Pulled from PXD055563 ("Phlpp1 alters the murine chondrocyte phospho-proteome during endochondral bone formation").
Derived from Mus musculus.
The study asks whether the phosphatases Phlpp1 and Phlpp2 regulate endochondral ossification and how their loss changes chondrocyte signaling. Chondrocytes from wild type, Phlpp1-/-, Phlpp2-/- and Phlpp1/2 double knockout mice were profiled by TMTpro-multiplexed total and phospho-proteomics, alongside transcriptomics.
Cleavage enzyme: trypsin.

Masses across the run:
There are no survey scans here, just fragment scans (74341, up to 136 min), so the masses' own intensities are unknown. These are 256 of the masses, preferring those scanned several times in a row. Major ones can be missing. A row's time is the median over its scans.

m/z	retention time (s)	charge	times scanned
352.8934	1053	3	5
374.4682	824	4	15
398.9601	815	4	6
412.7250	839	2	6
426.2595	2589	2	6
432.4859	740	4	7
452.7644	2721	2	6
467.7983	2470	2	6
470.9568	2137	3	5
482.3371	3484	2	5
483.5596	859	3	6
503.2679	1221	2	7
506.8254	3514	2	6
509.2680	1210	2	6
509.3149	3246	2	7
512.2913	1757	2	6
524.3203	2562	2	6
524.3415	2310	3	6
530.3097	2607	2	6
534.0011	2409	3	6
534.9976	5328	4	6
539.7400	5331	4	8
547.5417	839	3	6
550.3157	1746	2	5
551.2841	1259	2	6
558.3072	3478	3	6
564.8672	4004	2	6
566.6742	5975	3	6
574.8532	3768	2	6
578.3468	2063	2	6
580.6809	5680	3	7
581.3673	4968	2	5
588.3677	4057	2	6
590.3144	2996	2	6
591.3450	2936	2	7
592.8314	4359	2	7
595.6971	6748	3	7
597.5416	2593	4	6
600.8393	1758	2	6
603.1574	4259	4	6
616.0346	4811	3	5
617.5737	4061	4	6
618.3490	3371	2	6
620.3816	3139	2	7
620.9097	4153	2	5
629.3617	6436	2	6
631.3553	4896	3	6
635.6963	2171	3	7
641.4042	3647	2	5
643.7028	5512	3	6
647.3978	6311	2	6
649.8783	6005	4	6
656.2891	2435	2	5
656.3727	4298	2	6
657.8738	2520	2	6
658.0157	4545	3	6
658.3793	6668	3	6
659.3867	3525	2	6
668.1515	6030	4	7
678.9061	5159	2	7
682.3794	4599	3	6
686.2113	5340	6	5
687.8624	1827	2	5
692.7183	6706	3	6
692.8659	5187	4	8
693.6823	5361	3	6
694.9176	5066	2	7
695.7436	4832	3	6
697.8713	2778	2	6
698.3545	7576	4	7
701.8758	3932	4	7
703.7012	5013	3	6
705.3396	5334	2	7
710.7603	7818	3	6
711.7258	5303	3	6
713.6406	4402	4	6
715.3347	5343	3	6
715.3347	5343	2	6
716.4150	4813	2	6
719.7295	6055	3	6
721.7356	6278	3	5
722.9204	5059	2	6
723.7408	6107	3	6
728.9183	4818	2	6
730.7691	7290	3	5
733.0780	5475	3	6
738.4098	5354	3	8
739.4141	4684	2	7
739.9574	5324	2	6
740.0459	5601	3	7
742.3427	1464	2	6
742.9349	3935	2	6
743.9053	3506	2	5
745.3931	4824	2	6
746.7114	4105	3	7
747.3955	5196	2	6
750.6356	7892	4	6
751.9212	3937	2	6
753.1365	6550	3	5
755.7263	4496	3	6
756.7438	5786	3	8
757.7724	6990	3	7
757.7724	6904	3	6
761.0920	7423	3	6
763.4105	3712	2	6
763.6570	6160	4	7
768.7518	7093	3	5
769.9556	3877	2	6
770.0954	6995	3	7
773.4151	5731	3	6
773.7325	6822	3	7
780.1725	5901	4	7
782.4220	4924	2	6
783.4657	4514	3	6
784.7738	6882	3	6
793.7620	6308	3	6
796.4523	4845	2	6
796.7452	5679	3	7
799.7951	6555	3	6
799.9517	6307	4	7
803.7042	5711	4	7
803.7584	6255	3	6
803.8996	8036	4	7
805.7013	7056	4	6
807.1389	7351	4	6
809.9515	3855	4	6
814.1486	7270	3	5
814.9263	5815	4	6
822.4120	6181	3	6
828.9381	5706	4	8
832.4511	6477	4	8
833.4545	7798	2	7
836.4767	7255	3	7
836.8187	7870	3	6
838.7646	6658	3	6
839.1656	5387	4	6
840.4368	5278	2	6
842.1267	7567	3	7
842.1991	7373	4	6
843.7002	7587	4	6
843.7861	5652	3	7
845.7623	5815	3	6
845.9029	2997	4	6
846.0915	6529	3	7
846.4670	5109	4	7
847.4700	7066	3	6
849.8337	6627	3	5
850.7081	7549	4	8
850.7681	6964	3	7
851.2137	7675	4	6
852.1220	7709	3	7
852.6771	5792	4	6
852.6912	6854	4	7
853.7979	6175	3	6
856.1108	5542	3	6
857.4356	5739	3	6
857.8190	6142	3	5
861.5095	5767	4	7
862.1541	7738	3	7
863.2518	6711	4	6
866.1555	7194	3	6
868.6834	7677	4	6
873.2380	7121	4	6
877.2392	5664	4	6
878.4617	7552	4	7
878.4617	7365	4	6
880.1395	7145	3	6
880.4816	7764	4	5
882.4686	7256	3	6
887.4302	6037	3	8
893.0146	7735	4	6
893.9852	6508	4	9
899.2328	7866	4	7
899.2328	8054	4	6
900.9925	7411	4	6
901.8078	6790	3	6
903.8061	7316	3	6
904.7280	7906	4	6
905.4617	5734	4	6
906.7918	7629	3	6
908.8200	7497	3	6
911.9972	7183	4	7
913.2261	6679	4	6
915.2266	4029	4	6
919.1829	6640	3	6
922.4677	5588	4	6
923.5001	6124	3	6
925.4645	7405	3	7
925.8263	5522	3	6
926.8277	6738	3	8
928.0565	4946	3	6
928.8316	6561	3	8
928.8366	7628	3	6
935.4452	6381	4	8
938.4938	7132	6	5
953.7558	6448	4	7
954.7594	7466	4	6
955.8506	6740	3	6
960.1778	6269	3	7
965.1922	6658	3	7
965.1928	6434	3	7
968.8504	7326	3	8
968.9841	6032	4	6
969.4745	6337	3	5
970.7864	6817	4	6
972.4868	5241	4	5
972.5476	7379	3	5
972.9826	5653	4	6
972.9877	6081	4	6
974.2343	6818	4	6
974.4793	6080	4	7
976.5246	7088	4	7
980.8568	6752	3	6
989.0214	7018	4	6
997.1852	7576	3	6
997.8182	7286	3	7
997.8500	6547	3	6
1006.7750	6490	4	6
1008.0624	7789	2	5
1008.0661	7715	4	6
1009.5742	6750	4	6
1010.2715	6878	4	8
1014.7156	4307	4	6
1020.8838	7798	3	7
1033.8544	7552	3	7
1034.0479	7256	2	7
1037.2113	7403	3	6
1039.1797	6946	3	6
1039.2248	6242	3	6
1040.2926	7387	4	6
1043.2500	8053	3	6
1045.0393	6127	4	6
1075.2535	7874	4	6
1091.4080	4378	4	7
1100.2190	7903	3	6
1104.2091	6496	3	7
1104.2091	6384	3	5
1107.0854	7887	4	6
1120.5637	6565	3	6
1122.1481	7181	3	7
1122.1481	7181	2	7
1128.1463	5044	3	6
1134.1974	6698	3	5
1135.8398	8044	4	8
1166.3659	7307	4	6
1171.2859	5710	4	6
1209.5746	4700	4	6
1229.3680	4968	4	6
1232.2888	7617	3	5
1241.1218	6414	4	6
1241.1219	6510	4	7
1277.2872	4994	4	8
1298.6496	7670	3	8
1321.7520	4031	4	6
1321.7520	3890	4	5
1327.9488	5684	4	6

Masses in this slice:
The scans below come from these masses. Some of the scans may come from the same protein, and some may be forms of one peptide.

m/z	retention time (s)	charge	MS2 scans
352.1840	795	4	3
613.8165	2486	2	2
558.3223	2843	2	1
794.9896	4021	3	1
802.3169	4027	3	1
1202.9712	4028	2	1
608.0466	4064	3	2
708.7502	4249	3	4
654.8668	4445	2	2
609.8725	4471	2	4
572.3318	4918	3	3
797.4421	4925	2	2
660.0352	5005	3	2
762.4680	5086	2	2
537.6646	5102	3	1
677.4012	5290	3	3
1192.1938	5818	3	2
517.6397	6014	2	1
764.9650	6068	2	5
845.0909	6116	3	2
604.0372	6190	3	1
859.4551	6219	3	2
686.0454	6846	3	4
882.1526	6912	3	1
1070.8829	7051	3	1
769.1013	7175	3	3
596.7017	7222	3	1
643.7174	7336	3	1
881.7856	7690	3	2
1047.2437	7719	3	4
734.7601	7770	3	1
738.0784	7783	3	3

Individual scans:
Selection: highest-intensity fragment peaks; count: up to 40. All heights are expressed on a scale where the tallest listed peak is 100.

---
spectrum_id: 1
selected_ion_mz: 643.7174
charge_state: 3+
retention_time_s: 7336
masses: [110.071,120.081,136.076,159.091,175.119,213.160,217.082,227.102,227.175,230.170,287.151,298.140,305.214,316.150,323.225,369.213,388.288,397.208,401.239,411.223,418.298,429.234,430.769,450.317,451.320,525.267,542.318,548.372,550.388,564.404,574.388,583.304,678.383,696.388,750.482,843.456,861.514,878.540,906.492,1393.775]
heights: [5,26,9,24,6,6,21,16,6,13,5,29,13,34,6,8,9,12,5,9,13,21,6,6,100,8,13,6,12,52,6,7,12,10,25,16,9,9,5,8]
Peak labels:
y1 +K[TMTpro]	451.320
y2 +I	564.404
y3 +W	750.482
y4 +Q	878.540
b2 +TD	217.082
b3 +V	316.150
b4 +L	429.234
b5 +I	542.318
y4-NH3	861.514
b3-H2O	298.140
b4-H2O	411.223
a4	401.239
internal VL	213.160
internal PE	227.102
internal LI	227.175
internal PEAV	397.208
internal PEAVQ	525.267
immonium W	159.091
cleaved tag	305.214
What it could be:
1) TDVLILPEAVQWIK[TMTpro]	very strong, 99%

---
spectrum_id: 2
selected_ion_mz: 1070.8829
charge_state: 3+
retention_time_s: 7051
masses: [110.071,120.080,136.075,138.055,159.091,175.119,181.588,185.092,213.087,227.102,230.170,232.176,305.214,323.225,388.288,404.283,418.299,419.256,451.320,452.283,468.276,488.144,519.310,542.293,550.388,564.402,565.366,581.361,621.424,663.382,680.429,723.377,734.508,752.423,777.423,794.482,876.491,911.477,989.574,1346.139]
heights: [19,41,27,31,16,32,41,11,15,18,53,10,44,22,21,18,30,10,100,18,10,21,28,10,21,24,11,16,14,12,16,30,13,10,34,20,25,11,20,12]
Peak labels:
y1 +K[TMTpro]	451.320
y2 +V	550.388
y3 +A	621.424
y4 +L	734.508
b1 +[TMTpro]-N	419.256
b3 +LM	663.382
b4 +N	777.423
b5 +V	876.491
b6 +L	989.574
internal PDC[Carbamidomethyl]D	488.144
cleaved tag	305.214
What it could be:
1) [TMTpro]-NLMNVLMNESPDPEPDC[Carbamidomethyl]DVLAVK[TMTpro] via the M+2 peak	strong, 90%

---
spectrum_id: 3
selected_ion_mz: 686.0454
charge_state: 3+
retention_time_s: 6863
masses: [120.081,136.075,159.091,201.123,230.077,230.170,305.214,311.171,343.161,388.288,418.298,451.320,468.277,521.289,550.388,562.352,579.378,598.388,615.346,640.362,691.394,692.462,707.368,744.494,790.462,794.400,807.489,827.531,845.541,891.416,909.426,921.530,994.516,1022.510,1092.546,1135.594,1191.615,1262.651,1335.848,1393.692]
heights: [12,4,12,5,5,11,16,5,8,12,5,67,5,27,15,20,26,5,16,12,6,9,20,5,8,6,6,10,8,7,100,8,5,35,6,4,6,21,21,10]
Peak labels:
y1 +K[TMTpro]	451.320
y2 +Q	579.378
y3 +L	692.462
y4 +D	807.489
y5 +N	921.530
b2 +[TMTpro]-SE	521.289
b3 +W	707.368
b4 +S	794.400
b5 +D	909.426
b6 +L	1022.510
b7 +L	1135.594
y2-NH3	562.352
y4-NH3	790.462
b5-H2O	891.416
a6	994.516
internal ND	230.077
internal LND	343.161
immonium W	159.091
cleaved tag	305.214
What it could be:
1) [TMTpro]-SEWSDLLNDLQK[TMTpro]	very strong, 99%

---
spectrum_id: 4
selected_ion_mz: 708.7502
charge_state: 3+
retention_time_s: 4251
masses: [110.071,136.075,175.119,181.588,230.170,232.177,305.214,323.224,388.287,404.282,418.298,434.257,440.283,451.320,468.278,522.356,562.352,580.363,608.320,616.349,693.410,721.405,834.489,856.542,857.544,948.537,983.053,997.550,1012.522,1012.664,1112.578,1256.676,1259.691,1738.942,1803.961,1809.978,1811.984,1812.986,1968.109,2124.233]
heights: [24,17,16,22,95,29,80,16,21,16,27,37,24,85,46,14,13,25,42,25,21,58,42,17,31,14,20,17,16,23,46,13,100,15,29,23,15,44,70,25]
Peak labels:
y1 +K[TMTpro]	451.320
y2 +E	580.363
y3 +K[TMTpro]	1012.664
b1 +[TMTpro]-E	434.257
b3 +SS	608.320
b4 +L	721.405
b5 +L	834.489
b6 +Y	997.550
b7 +D	1112.578
y2-H2O	562.352
a4	693.410
parent	2124.233
immonium Y	136.075
cleaved tag	305.214
What it could be:
1) [TMTpro]-ESSLLYDK[TMTpro]EK[TMTpro]	very strong, 99%

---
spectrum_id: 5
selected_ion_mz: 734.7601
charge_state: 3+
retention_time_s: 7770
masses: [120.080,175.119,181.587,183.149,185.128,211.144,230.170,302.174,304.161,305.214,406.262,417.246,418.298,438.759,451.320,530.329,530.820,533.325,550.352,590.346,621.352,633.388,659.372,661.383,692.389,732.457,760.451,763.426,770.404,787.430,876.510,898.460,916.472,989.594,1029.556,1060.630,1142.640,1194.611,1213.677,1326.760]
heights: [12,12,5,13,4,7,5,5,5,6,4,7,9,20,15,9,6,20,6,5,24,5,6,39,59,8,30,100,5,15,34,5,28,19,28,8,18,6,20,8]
Peak labels:
y1 +R	175.119
y2 +E	304.161
y3 +I	417.246
y4 +L	530.329
y5 +E	659.372
y6 +Q	787.430
y7 +E	916.472
y8 +L	1029.556
y9 +L	1142.640
y10 +A	1213.677
y11 +L	1326.760
b1 +[TMTpro]-T	406.262
b3 +SQ	621.352
b4 +A	692.389
b5 +A	763.426
b6 +L	876.510
b7 +L	989.594
b8 +A	1060.630
y6-NH3	770.404
y7-H2O	898.460
internal AL	185.128
cleaved tag	305.214
What it could be:
1) [TMTpro]-TSQAALLALLEQELIER	very strong, 99%

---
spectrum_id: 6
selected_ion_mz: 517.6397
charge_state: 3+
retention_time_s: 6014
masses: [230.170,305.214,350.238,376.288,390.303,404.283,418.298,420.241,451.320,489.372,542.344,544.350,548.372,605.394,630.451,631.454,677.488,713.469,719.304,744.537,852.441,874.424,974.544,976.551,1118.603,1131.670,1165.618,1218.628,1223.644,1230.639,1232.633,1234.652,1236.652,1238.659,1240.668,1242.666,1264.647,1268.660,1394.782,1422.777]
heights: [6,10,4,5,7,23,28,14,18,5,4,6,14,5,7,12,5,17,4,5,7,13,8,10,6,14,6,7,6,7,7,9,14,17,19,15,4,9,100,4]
Peak labels:
y1 +K[TMTpro]	451.320
y3 +II	677.488
y7	1131.670
b1 +[TMTpro]-D	420.241
b5	874.424
cleaved tag	305.214
What it could be:
1) [TMTpro]-DFAVDIIK[TMTpro] and a sodium ion in place of a proton (+21.982 Da), position not fixed by the fragments	very weak, 30%

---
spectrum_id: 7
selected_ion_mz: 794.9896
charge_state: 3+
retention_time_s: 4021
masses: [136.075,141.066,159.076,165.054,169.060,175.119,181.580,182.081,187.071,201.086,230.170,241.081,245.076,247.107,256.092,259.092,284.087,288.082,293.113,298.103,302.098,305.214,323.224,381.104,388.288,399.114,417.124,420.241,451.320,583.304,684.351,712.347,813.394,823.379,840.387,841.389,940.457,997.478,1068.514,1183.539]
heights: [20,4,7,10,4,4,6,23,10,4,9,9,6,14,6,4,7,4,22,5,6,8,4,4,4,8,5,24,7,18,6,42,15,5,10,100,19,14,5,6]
Peak labels:
y1 +Y	182.081
b1 +[TMTpro]-D	420.241
b2 +Y	583.304
b3 +E	712.347
b4 +E	841.389
b5 +V	940.457
b6 +G	997.478
b7 +A	1068.514
b8 +D	1183.539
y2-H2O	293.113
b4-H2O	823.379
a3	684.351
a4	813.394
internal SA-H2O	141.066
internal SA	159.076
internal AD	187.071
internal AE	201.086
internal EE-H2O	241.081
internal DE	245.076
internal EE	259.092
internal EGD-H2O	284.087
internal GDD	288.082
internal EGD	302.098
internal EGDD	417.124
immonium Y	136.075
cleaved tag	305.214
What it could be:
1) [TMTpro]-DYEEVGADSAEGDDEGEEY	very strong, 99%

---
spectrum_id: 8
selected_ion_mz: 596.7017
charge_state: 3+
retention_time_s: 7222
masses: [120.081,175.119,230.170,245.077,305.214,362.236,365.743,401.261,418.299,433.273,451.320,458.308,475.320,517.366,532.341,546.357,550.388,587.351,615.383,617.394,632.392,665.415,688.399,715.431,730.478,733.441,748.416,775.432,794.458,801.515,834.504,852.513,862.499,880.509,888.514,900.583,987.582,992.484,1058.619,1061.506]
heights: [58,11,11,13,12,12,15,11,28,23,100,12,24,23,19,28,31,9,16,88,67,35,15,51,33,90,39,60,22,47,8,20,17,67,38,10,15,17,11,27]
Peak labels:
y1 +R	175.119
y4 +LAV	458.308
y5 +E	587.351
y6 +T	688.399
y7 +S	775.432
y8 +L	888.514
y9 +V	987.582
y10 +A	1058.619
b1 +[TMTpro]-Q	433.273
b2 +I	546.357
b3 +A	617.394
b4 +L	730.478
b5 +A	801.515
b6 +V	900.583
cleaved tag	305.214
What it could be:
1) [TMTpro]-QIALAVLSTELAVR	very strong, 99%
Probable second peptide in the scan: [TMTpro]-LVDTFLEDVK[TMTpro] [z=3] - y1 451.320, b2 517.366, y2 550.388, b3 632.392, y3 665.415, b4 733.441, y4 794.458, b5 880.509

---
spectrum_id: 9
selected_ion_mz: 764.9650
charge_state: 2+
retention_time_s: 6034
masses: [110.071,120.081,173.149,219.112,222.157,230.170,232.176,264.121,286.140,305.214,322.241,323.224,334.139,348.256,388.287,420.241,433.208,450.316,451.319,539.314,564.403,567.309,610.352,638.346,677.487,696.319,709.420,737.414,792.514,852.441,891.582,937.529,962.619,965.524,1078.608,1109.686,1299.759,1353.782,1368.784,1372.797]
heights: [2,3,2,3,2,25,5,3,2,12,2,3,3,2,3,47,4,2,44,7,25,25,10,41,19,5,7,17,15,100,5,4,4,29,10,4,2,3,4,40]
Peak labels:
y1 +K[TMTpro]	451.319
y2 +I	564.403
y3 +I	677.487
y4 +D	792.514
y5 +V	891.582
y6 +A	962.619
y7 +F	1109.686
b1 +[TMTpro]-D	420.241
b2 +F	567.309
b3 +A	638.346
b4 +V	737.414
b5 +D	852.441
b6 +I	965.524
b7 +I	1078.608
a2	539.314
a3	610.352
a4	709.420
a6	937.529
internal FA	219.112
internal AVD	286.140
internal FAVD	433.208
immonium F	120.081
cleaved tag	305.214
What it could be:
1) [TMTpro]-DFAVDIIK[TMTpro]	very strong, 99%

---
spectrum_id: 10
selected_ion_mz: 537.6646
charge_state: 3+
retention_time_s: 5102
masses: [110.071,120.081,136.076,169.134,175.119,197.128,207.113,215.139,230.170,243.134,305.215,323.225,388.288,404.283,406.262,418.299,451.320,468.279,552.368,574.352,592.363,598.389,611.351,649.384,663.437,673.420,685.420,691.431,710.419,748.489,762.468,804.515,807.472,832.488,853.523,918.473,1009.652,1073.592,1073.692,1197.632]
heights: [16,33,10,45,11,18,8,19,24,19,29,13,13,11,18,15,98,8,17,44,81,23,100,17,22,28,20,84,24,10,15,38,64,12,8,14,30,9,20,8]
Peak labels:
y1 +K[TMTpro]	451.320
y2 +C[Carbamidomethyl]	611.351
y3 +V	710.419
y4 +P	807.472
b1 +[TMTpro]-T	406.262
b3 +VS	592.363
b4 +V	691.431
b5 +L	804.515
b3-H2O	574.352
b4-H2O	673.420
a4	663.437
internal PV-CO	169.134
internal PV	197.128
cleaved tag	305.215
What it could be:
1) [TMTpro]-TVSVLPVC[Carbamidomethyl]K[TMTpro]	very strong, 99%

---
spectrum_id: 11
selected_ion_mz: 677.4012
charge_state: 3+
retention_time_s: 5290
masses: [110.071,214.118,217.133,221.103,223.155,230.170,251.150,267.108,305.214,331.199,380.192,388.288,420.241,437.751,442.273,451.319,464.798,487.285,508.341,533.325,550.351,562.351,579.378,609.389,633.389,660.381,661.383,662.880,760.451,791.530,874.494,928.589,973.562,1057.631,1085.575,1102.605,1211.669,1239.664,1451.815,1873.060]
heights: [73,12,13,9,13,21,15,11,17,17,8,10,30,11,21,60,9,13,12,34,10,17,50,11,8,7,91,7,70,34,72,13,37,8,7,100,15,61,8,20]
Peak labels:
y1 +K[TMTpro]	451.319
y2 +Q	579.378
y4 +LV	791.530
y5 +H	928.589
y5^2+	464.798
y6 +E	1057.631
b1 +[TMTpro]-D	420.241
b2 +L	533.325
b3 +Q	661.383
b4 +V	760.451
b5 +N	874.494
b6 +V	973.562
b7 +E	1102.605
b8 +H	1239.664
b10 +LV	1451.815
y2-NH3	562.351
b7-NH3	1085.575
a3	633.389
a8	1211.669
internal VN	214.118
internal HL-CO	223.155
internal HL	251.150
internal EH	267.108
internal EHL	380.192
immonium H	110.071
cleaved tag	305.214
What it could be:
1) [TMTpro]-DLQVNVEHLVQK[TMTpro]	very strong, 99%

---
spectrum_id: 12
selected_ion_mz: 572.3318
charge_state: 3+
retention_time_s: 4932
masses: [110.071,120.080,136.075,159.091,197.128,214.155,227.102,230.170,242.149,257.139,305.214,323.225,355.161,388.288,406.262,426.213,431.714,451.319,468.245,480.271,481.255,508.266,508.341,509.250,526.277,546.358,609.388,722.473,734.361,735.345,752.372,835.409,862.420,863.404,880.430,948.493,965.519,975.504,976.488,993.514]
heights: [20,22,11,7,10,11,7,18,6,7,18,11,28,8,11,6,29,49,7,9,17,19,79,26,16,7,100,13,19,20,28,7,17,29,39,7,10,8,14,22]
Peak labels:
y1 +K[TMTpro]	451.319
y2 +G	508.341
y3 +T	609.388
y4 +I	722.473
b2 +QL	242.149
b4 +FH	526.277
b6 +PE	752.372
b7 +Q	880.430
b8 +L	993.514
b4-H2O	508.266
b4-NH3	509.250
b6-H2O	734.361
b6-NH3	735.345
b7-H2O	862.420
b7-NH3	863.404
b7-H2O^2+	431.714
b8-H2O	975.504
b8-NH3	976.488
a2	214.155
a8	965.519
internal PE	227.102
internal PEQ	355.161
internal PEQL	468.245
immonium H	110.071
immonium F	120.080
cleaved tag	305.214
What it could be:
1) QLFHPEQLITGK[TMTpro]	very strong, 99%

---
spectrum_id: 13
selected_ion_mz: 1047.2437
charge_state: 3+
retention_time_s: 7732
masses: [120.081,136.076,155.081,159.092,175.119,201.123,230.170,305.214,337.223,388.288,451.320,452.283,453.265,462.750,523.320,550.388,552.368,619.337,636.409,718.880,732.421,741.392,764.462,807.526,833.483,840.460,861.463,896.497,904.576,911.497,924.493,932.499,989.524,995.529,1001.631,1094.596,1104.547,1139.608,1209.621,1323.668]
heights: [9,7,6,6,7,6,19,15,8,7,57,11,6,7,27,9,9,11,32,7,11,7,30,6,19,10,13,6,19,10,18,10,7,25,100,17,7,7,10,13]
Peak labels:
y1 +K[TMTpro]	451.320
y2 +V	550.388
y5 +GLS	807.526
y6 +P	904.576
y7 +P	1001.631
b1 +[TMTpro]-F	452.283
b2 +A	523.320
b3 +L	636.409
b4 +Q	764.462
b5 +C[Carbamidomethyl]	924.493
b6 +A	995.529
b7 +V	1094.596
b8 +D	1209.621
b9 +N	1323.668
a5	896.497
internal PG	155.081
internal IS	201.123
immonium F	120.081
immonium W	159.092
cleaved tag	305.214
What it could be:
1) [TMTpro]-FALQC[Carbamidomethyl]AVDNISLSWDLPPGLSVK[TMTpro] via the M+1 peak	very strong, 99%

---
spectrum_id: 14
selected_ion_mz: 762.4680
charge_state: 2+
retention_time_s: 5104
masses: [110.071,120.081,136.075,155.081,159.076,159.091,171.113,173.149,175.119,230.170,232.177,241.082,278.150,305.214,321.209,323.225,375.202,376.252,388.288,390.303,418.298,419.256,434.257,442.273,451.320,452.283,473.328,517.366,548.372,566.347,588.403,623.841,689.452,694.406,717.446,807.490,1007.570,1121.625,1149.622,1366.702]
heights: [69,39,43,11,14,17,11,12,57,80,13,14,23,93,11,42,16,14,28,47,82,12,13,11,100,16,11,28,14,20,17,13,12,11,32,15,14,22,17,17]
Peak labels:
y1 +K[TMTpro]	451.320
y2 +D	566.347
y3 +Q	694.406
y4 +L	807.490
y6 +AE	1007.570
b1 +[TMTpro]-I	418.298
b2 +V	517.366
b3 +A	588.403
b4 +E	717.446
a1	390.303
a4	689.452
cleaved tag	305.214
What it could be:
1) [TMTpro]-IVAELQDK[TMTpro]	very strong, 99%

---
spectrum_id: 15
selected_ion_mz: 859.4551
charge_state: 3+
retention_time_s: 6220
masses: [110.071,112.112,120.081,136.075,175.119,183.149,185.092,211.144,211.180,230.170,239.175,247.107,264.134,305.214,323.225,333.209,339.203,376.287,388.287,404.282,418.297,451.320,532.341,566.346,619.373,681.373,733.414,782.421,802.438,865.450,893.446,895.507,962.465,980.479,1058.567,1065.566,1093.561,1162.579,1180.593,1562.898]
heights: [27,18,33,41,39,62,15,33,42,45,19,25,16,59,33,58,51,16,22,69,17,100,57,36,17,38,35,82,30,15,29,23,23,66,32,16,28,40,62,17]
Peak labels:
y1 +K[TMTpro]	451.320
y2 +D	566.346
y3 +D	681.373
y4 +T	782.421
y5 +L	895.507
y6 +Y	1058.567
b1 +[TMTpro]-V	404.282
b2 +Q	532.341
b3 +S	619.373
b4 +N	733.414
b5 +C[Carbamidomethyl]	893.446
b6 +S	980.479
b7 +L	1093.561
b8 +S	1180.593
b6-H2O	962.465
b8-H2O	1162.579
a1	376.287
a5	865.450
a7	1065.566
internal PI-CO	183.149
internal SP	185.092
internal PI	211.144
internal PIQ	339.203
immonium Y	136.075
cleaved tag	305.214
What it could be:
1) [TMTpro]-VQSNC[Carbamidomethyl]SLSPIQYLTDDK[TMTpro]	very strong, 99%

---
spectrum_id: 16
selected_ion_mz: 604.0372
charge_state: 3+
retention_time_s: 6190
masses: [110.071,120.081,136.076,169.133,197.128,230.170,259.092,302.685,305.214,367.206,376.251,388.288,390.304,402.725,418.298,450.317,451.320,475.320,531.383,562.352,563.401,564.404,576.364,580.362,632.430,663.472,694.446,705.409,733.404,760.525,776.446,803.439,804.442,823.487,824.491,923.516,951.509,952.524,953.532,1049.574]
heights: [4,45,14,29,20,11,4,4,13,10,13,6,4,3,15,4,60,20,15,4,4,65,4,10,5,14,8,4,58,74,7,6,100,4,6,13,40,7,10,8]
Peak labels:
y1 +K[TMTpro]	451.320
y2 +I	564.404
y3 +V	663.472
y4 +P	760.525
b1 +[TMTpro]-A	376.251
b2 +V	475.320
b4 +EE	733.404
b5 +A	804.442
b6 +F	951.509
a3	576.364
a4	705.409
a5	776.446
a6	923.516
internal VP-CO	169.133
internal VP	197.128
internal EE	259.092
immonium F	120.081
cleaved tag	305.214
What it could be:
1) [TMTpro]-AVEEAFVPVIK[TMTpro]	very strong, 99%

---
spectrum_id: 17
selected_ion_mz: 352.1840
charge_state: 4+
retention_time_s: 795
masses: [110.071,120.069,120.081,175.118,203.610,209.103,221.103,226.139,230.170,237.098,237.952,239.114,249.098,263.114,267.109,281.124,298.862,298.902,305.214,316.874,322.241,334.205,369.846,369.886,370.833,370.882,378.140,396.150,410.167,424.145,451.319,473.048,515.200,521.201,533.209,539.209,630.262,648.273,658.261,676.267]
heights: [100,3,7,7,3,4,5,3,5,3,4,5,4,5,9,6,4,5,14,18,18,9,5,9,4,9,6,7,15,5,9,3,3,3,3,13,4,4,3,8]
Peak labels:
y1 +K[TMTpro]	451.319
b2 +[Acetyl]-TH	281.124
b3 +E	410.167
b4 +E	539.209
b5 +H	676.267
b2-H2O	263.114
b4-H2O	521.201
b5-H2O	658.261
a5	648.273
internal HA	209.103
internal HE-CO	239.114
internal HE-H2O	249.098
internal HE	267.109
internal HEE-H2O	378.140
internal HEE	396.150
internal HEEH	533.209
immonium H	110.071
cleaved tag	305.214
What it could be:
1) [Acetyl]-THEEHHAAK[TMTpro]	very strong, 99%

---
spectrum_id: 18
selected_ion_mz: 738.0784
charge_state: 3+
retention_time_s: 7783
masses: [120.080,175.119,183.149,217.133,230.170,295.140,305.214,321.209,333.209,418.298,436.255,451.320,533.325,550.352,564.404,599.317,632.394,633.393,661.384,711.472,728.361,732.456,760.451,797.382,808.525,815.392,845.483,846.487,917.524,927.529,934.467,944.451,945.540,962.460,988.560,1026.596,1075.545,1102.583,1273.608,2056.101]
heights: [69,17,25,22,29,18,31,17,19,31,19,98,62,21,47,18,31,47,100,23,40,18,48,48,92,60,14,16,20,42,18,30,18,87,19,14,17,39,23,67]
Peak labels:
y1 +K[TMTpro]	451.320
y2 +L	564.404
y3 +F	711.472
y4 +P	808.525
b1 +[TMTpro]-M	436.255
b2 +Y	599.317
b3 +E	728.361
b4 +S	815.392
b5 +F	962.460
b6 +I	1075.545
b4-H2O	797.382
b5-H2O	944.451
b8-H2O	1273.608
a5	934.467
immonium F	120.080
cleaved tag	305.214
What it could be:
1) [TMTpro]-MYESFIESLPFLK[TMTpro]	very strong, 99%

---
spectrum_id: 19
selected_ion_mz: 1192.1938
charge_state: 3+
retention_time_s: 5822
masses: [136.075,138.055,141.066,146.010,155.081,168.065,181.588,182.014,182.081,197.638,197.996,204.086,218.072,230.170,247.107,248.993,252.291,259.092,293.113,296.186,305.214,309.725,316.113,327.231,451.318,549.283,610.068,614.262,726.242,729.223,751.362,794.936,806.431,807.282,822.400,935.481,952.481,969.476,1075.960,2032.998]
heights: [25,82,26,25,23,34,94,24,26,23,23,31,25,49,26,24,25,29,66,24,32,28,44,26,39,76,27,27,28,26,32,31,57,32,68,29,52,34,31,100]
Peak labels:
y1 +Y	182.081
b2 +[TMTpro]-ED	549.283
b4 +MA	751.362
b5 +A	822.400
b6 +L	935.481
b9^2+ +EK[TMTpro]D	806.431
b11^2+ +YE	952.481
b12 +E	2032.998
y2-H2O	293.113
internal EGE	316.113
immonium Y	136.075
cleaved tag	305.214
What it could be:
1) [TMTpro]-EDMAALEK[TMTpro]DYEEVGADSAEGDDEGEEY	strong, 90%

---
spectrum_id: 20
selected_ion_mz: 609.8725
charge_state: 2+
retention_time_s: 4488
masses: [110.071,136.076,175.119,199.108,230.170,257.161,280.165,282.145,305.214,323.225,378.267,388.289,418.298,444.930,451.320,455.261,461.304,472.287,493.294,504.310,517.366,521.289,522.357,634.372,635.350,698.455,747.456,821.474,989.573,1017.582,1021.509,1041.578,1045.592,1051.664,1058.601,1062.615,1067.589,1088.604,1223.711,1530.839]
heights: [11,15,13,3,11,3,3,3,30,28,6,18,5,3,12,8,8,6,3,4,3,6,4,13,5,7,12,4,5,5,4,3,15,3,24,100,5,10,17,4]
Peak labels:
y1 +R	175.119
y4 +PTV	472.287
y6 +LL	698.455
b2 +[TMTpro]-SE	521.289
b3 +L	634.372
b4 +L	747.456
y2-NH3	257.161
y4-NH3	455.261
a2	493.294
cleaved tag	305.214
What it could be:
1) [TMTpro]-SELLPTVR	very strong, 99%

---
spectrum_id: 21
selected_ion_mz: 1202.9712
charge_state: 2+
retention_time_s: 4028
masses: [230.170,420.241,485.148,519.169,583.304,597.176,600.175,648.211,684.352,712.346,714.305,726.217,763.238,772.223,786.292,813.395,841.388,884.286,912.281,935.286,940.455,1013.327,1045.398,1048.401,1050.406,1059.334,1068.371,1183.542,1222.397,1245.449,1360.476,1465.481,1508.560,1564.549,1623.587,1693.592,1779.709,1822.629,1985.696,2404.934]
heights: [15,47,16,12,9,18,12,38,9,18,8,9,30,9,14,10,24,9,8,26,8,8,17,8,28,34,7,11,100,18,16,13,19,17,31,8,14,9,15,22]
Compared with scan 7, the neutral mass is about 21.98 Da heavier. The peaks in common include scan 7's b1, b2, b3, b4, b5 and b8.
Peak labels:
y4	519.169
y5 +E	648.211
y6 +D	763.238
y8 +GD	935.286
y11 +SAE	1222.397
y14 +GAD	1465.481
y15 +V	1564.549
y16 +E	1693.592
y17 +E	1822.629
y18 +Y	1985.696
b1 +[TMTpro]-D	420.241
b2 +Y	583.304
b3 +E	712.346
b4 +E	841.388
b5 +V	940.455
b8 +GAD	1183.542
a3	684.352
a4	813.395
parent	2404.934
What it could be:
1) [TMTpro]-DYEEVGADSAEGDDEGEEY and a sodium ion in place of a proton (+21.982 Da), position not fixed by the fragments	strong, 90%

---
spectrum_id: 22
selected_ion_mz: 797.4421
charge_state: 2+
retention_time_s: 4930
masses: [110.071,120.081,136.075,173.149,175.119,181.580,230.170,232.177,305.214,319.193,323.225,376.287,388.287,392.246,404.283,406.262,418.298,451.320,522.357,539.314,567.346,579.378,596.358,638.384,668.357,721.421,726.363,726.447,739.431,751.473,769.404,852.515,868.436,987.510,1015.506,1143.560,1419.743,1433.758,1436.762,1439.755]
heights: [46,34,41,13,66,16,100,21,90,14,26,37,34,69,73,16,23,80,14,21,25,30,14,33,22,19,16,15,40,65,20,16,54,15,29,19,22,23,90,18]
Peak labels:
y1 +K[TMTpro]	451.320
y2 +Q	579.378
y3 +F	726.447
b1 +[TMTpro]-S	392.246
b2 +F	539.314
b3 +E	668.357
b5 +EA	868.436
b6 +F	1015.506
b7 +Q	1143.560
a6	987.510
immonium F	120.081
cleaved tag	305.214
What it could be:
1) [TMTpro]-SFEEAFQK[TMTpro]	very strong, 99%

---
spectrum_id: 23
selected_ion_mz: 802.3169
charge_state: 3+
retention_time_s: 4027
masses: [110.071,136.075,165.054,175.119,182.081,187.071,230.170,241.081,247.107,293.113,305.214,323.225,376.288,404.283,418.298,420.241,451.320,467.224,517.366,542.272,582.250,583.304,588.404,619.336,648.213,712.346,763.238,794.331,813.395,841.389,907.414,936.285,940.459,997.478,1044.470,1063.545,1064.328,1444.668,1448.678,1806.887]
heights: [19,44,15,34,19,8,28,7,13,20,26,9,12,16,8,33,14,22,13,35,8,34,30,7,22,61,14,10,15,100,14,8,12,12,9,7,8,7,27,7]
The same neutral mass as scan 21, in a different charge state and at about the same time. Shared peaks include scan 21's b1, b2, b3, b4, b5, y5 and y6.
Peak labels:
y1 +Y	182.081
y5	648.213
y6 +D	763.238
y9 +EGD	1064.328
b1 +[TMTpro]-D	420.241
b2 +Y	583.304
b3 +E	712.346
b4 +E	841.389
b5 +V	940.459
b6 +G	997.478
y2-H2O	293.113
a4	813.395
internal AD	187.071
immonium Y	136.075
cleaved tag	305.214
What it could be:
1) [TMTpro]-DYEEVGADSAEGDDEGEEY and a sodium ion in place of a proton (+21.982 Da), position not fixed by the fragments	strong, 90%

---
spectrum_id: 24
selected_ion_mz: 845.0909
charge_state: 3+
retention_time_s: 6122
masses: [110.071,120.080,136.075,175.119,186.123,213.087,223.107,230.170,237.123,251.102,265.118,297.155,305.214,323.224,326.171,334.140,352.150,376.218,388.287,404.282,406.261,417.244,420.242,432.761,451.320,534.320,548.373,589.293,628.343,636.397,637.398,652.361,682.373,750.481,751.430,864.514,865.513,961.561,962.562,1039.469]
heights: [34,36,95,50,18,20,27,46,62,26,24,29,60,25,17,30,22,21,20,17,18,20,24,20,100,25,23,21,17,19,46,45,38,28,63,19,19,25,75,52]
Peak labels:
y1 +R	175.119
y3 +LE	417.244
y5 +GD	589.293
y9	1039.469
b3 +[TMTpro]-PSY	652.361
b4 +V	751.430
b5 +L	864.514
immonium Y	136.075
cleaved tag	305.214
b5 iso1	865.513
What it could be:
1) [TMTpro]-PSYVLSGAAMNVAYTDGDLER	strong, 90%

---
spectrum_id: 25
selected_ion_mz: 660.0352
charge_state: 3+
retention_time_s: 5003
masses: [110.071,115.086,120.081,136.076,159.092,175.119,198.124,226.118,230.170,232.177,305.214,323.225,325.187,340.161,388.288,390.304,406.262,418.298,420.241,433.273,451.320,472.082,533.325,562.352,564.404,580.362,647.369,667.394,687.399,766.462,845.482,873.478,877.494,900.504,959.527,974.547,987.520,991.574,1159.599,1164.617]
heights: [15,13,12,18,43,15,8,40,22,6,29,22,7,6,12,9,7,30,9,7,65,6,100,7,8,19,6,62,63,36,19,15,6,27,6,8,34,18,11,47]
Peak labels:
y1 +K[TMTpro]	451.320
y2 +E	580.362
y3 +S	667.394
y4 +V	766.462
y6 +PQ	991.574
b1 +[TMTpro]-L	418.298
b2 +D	533.325
b4 +PG	687.399
b5 +W	873.478
b6 +N	987.520
y2-H2O	562.352
y5-NH3	877.494
y6-NH3	974.547
a1	390.304
a5	845.482
a6	959.527
internal PQ-CO	198.124
internal PQ	226.118
internal PQV	325.187
internal NPQ	340.161
immonium W	159.092
cleaved tag	305.214
What it could be:
1) [TMTpro]-LDPGWNPQVSEK[TMTpro]	very strong, 99%

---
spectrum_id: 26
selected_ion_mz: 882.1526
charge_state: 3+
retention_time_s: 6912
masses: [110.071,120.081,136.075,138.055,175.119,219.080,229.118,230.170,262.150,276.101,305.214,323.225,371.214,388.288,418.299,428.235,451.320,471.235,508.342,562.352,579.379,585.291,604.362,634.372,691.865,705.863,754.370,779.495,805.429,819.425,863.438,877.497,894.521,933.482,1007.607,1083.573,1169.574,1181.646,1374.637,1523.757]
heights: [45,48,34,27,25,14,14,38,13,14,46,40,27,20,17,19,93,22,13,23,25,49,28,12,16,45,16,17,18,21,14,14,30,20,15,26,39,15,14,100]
Peak labels:
y1 +K[TMTpro]	451.320
y2 +Q	579.379
y4 +SL	779.495
y5 +D	894.521
y6 +I	1007.607
b5^2+	471.235
b7 +ID	1169.574
b7^2+	585.291
b9^2+ +LQ	705.863
b11^2+ +NL	819.425
b13^2+ +ID	933.482
y2-NH3	562.352
y5-NH3	877.497
b10-NH3^2+	754.370
internal DI	229.118
immonium Y	136.075
cleaved tag	305.214
What it could be:
1) [TMTpro]-SYRDDIDLQNLIDSLQK[TMTpro]	very strong, 99%

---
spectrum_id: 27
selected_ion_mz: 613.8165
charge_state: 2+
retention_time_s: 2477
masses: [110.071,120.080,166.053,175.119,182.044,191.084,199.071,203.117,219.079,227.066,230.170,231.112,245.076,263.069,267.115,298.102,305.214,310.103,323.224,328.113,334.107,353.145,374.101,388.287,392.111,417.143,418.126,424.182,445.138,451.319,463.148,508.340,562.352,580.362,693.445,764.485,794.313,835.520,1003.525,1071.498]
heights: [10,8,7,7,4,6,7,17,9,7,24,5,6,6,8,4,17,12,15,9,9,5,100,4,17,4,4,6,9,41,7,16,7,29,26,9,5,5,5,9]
Peak labels:
y1 +K[TMTpro]	451.319
y2 +E	580.362
y3 +L	693.445
y4 +A	764.485
y5 +A	835.520
b2 +ED	245.076
b3 +M[Oxidation]	392.111
b4 +A	463.148
y2-H2O	562.352
b2-H2O	227.066
b3-CH4SO	328.113
b3-H2O	374.101
b4-H2O	445.138
internal M[Oxidation]A-CO	191.084
internal M[Oxidation]A	219.079
internal DM[Oxidation]	263.069
internal DM[Oxidation]A	334.107
cleaved tag	305.214
What it could be:
1) EDM[Oxidation]AALEK[TMTpro]	very strong, 99%

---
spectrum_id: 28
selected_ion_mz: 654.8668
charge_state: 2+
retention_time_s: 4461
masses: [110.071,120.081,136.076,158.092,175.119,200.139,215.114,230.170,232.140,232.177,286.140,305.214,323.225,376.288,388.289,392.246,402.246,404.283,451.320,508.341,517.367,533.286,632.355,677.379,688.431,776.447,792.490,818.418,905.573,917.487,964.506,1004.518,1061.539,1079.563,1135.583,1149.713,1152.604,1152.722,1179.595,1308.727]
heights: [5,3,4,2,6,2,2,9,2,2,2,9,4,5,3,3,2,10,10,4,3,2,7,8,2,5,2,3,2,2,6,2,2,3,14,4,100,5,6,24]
Peak labels:
y1 +R	175.119
y2 +G	232.140
y4 +GI	402.246
y5 +M	533.286
y6 +V	632.355
y8 +GE	818.418
y9 +V	917.487
b1 +[TMTpro]-S	392.246
b4 +VGE	677.379
b5 +V	776.447
b7 +MG	964.506
y1-NH3	158.092
y2-NH3	215.114
parent	1308.727
cleaved tag	305.214
What it could be:
1) [TMTpro]-SVGEVMGIGR	very strong, 99%

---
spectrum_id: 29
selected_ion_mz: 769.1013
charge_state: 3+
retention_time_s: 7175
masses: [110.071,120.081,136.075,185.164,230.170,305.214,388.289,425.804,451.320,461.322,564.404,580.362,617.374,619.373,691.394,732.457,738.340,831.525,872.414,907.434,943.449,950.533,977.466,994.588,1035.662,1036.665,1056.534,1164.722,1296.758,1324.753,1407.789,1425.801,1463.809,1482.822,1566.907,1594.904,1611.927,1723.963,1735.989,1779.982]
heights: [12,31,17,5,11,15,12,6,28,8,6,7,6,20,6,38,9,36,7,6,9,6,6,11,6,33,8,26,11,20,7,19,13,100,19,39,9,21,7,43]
Peak labels:
b2^2+ +[TMTpro]-K[TMTpro]L	425.804
b3^2+ +A	461.322
b4 +D	1036.665
b5 +Q	1164.722
b6 +C[Carbamidomethyl]	1324.753
b7 +T	1425.801
b8 +G	1482.822
b10 +LQ	1723.963
b7-H2O	1407.789
a6	1296.758
immonium F	120.081
cleaved tag	305.214
What it could be:
1) [TMTpro]-K[TMTpro]LADQC[Carbamidomethyl]TGLQGFLVF	very strong, 99%

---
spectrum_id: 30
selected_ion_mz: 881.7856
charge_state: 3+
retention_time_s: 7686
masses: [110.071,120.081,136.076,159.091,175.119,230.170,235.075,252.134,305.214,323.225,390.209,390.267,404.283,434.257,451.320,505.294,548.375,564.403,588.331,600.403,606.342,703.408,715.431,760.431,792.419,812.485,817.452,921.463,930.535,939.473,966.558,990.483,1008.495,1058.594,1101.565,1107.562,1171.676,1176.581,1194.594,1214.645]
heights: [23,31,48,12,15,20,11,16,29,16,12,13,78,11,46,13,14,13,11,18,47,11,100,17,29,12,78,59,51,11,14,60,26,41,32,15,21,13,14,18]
Peak labels:
y1 +R	175.119
y4 +GSA	390.209
y7 +TVI	703.408
y8 +G	760.431
y9 +G	817.452
y10 +L	930.535
y11 +Q	1058.594
y12 +L	1171.676
b1 +[TMTpro]-E	434.257
b2 +A	505.294
b3 +T	606.342
b4 +W	792.419
b5 +E	921.463
b6 +S	1008.495
b7 +V	1107.562
b8 +S	1194.594
b3-H2O	588.331
b6-H2O	990.483
b8-H2O	1176.581
immonium W	159.091
cleaved tag	305.214
What it could be:
1) [TMTpro]-EATWESVSMM[Oxidation]LQLGGTVIGSAR	weak, 55%
2) [TMTpro]-EATWESVSM[Oxidation]MLQLGGTVIGSAR	weak, 40%
Localization is not certain.

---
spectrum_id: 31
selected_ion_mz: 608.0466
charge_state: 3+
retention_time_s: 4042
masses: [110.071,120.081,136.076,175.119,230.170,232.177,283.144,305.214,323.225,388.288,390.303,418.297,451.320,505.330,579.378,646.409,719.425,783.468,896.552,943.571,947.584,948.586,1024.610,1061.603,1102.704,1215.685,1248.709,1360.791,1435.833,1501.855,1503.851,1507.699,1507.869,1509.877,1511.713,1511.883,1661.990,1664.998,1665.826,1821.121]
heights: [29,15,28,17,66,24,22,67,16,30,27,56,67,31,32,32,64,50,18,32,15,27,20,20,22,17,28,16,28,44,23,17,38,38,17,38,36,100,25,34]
Peak labels:
y1 +K[TMTpro]	451.320
b1 +[TMTpro]-L	418.297
b2 +S	505.330
b4 +VD	719.425
a1	390.303
immonium Y	136.076
cleaved tag	305.214
What it could be:
1) [TMTpro]-LSVDYGK[TMTpro]K[TMTpro]	very strong, 99%

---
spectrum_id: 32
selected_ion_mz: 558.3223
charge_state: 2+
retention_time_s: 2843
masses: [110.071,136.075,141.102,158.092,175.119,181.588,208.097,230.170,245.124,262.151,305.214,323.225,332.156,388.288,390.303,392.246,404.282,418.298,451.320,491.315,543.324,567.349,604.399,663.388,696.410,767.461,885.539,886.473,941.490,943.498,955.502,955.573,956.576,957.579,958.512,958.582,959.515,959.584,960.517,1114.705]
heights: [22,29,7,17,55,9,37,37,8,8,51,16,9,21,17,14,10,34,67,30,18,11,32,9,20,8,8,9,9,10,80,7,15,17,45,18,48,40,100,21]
Peak labels:
y1 +R	175.119
y2 +S	262.151
b1 +[TMTpro]-S	392.246
b2 +V	491.315
b3 +I	604.399
b4 +Y	767.461
y1-NH3	158.092
y2-NH3	245.124
y3-NH3	332.156
immonium Y	136.075
cleaved tag	305.214
What it could be:
1) [TMTpro]-SVIYSSR	very strong, 99%

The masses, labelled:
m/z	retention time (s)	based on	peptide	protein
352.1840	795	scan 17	[Acetyl]-THEEHHAAK[TMTpro]	Pfkm
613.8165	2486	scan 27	EDM[Oxidation]AALEK[TMTpro]	Tuba1c (or a close relative)
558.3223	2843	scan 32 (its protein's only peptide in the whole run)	[TMTpro]-SVIYSSR	Tamm41 (rests on one peptide)
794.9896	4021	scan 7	[TMTpro]-DYEEVGADSAEGDDEGEEY	Tuba1c
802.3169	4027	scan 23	[TMTpro]-DYEEVGADSAEGDDEGEEY with a sodium ion in place of a proton (+21.982 Da); the site is not settled	Tuba1c
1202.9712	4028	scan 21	[TMTpro]-DYEEVGADSAEGDDEGEEY with a sodium ion in place of a proton (+21.982 Da); the site is not settled	Tuba1c
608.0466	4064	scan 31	[TMTpro]-LSVDYGK[TMTpro]K[TMTpro]	Tuba1c (or a close relative)
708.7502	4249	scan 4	[TMTpro]-ESSLLYDK[TMTpro]EK[TMTpro]	Erap1
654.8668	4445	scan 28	[TMTpro]-SVGEVMGIGR	Cad
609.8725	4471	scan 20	[TMTpro]-SELLPTVR	Cad
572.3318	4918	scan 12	QLFHPEQLITGK[TMTpro]	Tuba1c (or a close relative)
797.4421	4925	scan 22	[TMTpro]-SFEEAFQK[TMTpro]	Cad
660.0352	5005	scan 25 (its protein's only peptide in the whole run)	[TMTpro]-LDPGWNPQVSEK[TMTpro]	Acbd6 (rests on one peptide)
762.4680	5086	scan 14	[TMTpro]-IVAELQDK[TMTpro]	Vwa5a
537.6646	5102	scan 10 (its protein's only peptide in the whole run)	[TMTpro]-TVSVLPVC[Carbamidomethyl]K[TMTpro]	Nhlrc2 (rests on one peptide)
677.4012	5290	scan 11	[TMTpro]-DLQVNVEHLVQK[TMTpro]	Pfkm
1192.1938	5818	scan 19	[TMTpro]-EDMAALEK[TMTpro]DYEEVGADSAEGDDEGEEY	Tuba1c
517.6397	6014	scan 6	[TMTpro]-DFAVDIIK[TMTpro] plus a sodium ion in place of a proton (+21.982 Da), site not determined (only a guess)	Ppa1, if the peptide is right
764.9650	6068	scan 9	[TMTpro]-DFAVDIIK[TMTpro]	Ppa1
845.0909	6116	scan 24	[TMTpro]-PSYVLSGAAMNVAYTDGDLER	Cad
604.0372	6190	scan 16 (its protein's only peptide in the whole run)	[TMTpro]-AVEEAFVPVIK[TMTpro]	Papola (or a close relative) (rests on one peptide)
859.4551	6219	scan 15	[TMTpro]-VQSNC[Carbamidomethyl]SLSPIQYLTDDK[TMTpro]	Vwa5a
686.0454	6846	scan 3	[TMTpro]-SEWSDLLNDLQK[TMTpro]	Pfkm
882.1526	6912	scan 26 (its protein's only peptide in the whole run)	[TMTpro]-SYRDDIDLQNLIDSLQK[TMTpro]	Tspan14 (rests on one peptide)
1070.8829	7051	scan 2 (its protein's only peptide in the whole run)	[TMTpro]-NLMNVLMNESPDPEPDC[Carbamidomethyl]DVLAVK[TMTpro] via the M+2 peak	Trappc11 (rests on one peptide)
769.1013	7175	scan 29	[TMTpro]-K[TMTpro]LADQC[Carbamidomethyl]TGLQGFLVF	Tuba1c (or a close relative)
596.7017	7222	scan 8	[TMTpro]-QIALAVLSTELAVR	Cad
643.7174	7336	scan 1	TDVLILPEAVQWIK[TMTpro]	Erap1
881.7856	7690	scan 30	[TMTpro]-EATWESVSMM[Oxidation]LQLGGTVIGSAR (site uncertain)	Pfkm
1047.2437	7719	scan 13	[TMTpro]-FALQC[Carbamidomethyl]AVDNISLSWDLPPGLSVK[TMTpro] via the M+1 peak	Vwa5a
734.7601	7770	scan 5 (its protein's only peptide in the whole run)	[TMTpro]-TSQAALLALLEQELIER	Ppp4r1 (rests on one peptide)
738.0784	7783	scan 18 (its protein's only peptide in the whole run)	[TMTpro]-MYESFIESLPFLK[TMTpro]	Prkar2b (rests on one peptide)

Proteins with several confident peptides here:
- Scans 1 and 4: 2 peptides of Endoplasmic reticulum aminopeptidase 1 (Erap1, Q9EQH2). These scans cover residues 318-327 and 575-588 of its 930 residues.
- Scans 3, 11, 17 and 30: 4 peptides of ATP-dependent 6-phosphofructokinase, muscle type (Pfkm, P47857). These scans cover residues 2-10, 67-88, 130-141 and 604-615 of its 780 residues.
- Scans 7, 12, 19, 21, 23, 27, 29 and 31: 6 peptides of Tubulin alpha-1C chain (Tuba1c, P68373). These scans cover residues 85-96, 124-138, 157-164 and 423-449 of its 449 residues. 4 of the peptides could also come from a close relative.
- Scans 8, 20, 22, 24 and 28: 5 peptides of Multifunctional protein CAD (Cad, B2RQC6). These scans cover residues 761-778, 875-888, 1089-1109 and 1326-1333 of its 2225 residues.
- Scans 13, 14 and 15: 3 peptides of von Willebrand factor A domain-containing protein 5A (Vwa5a, Q99KC8). These scans cover residues 73-80, 195-211 and 460-482 of its 793 residues.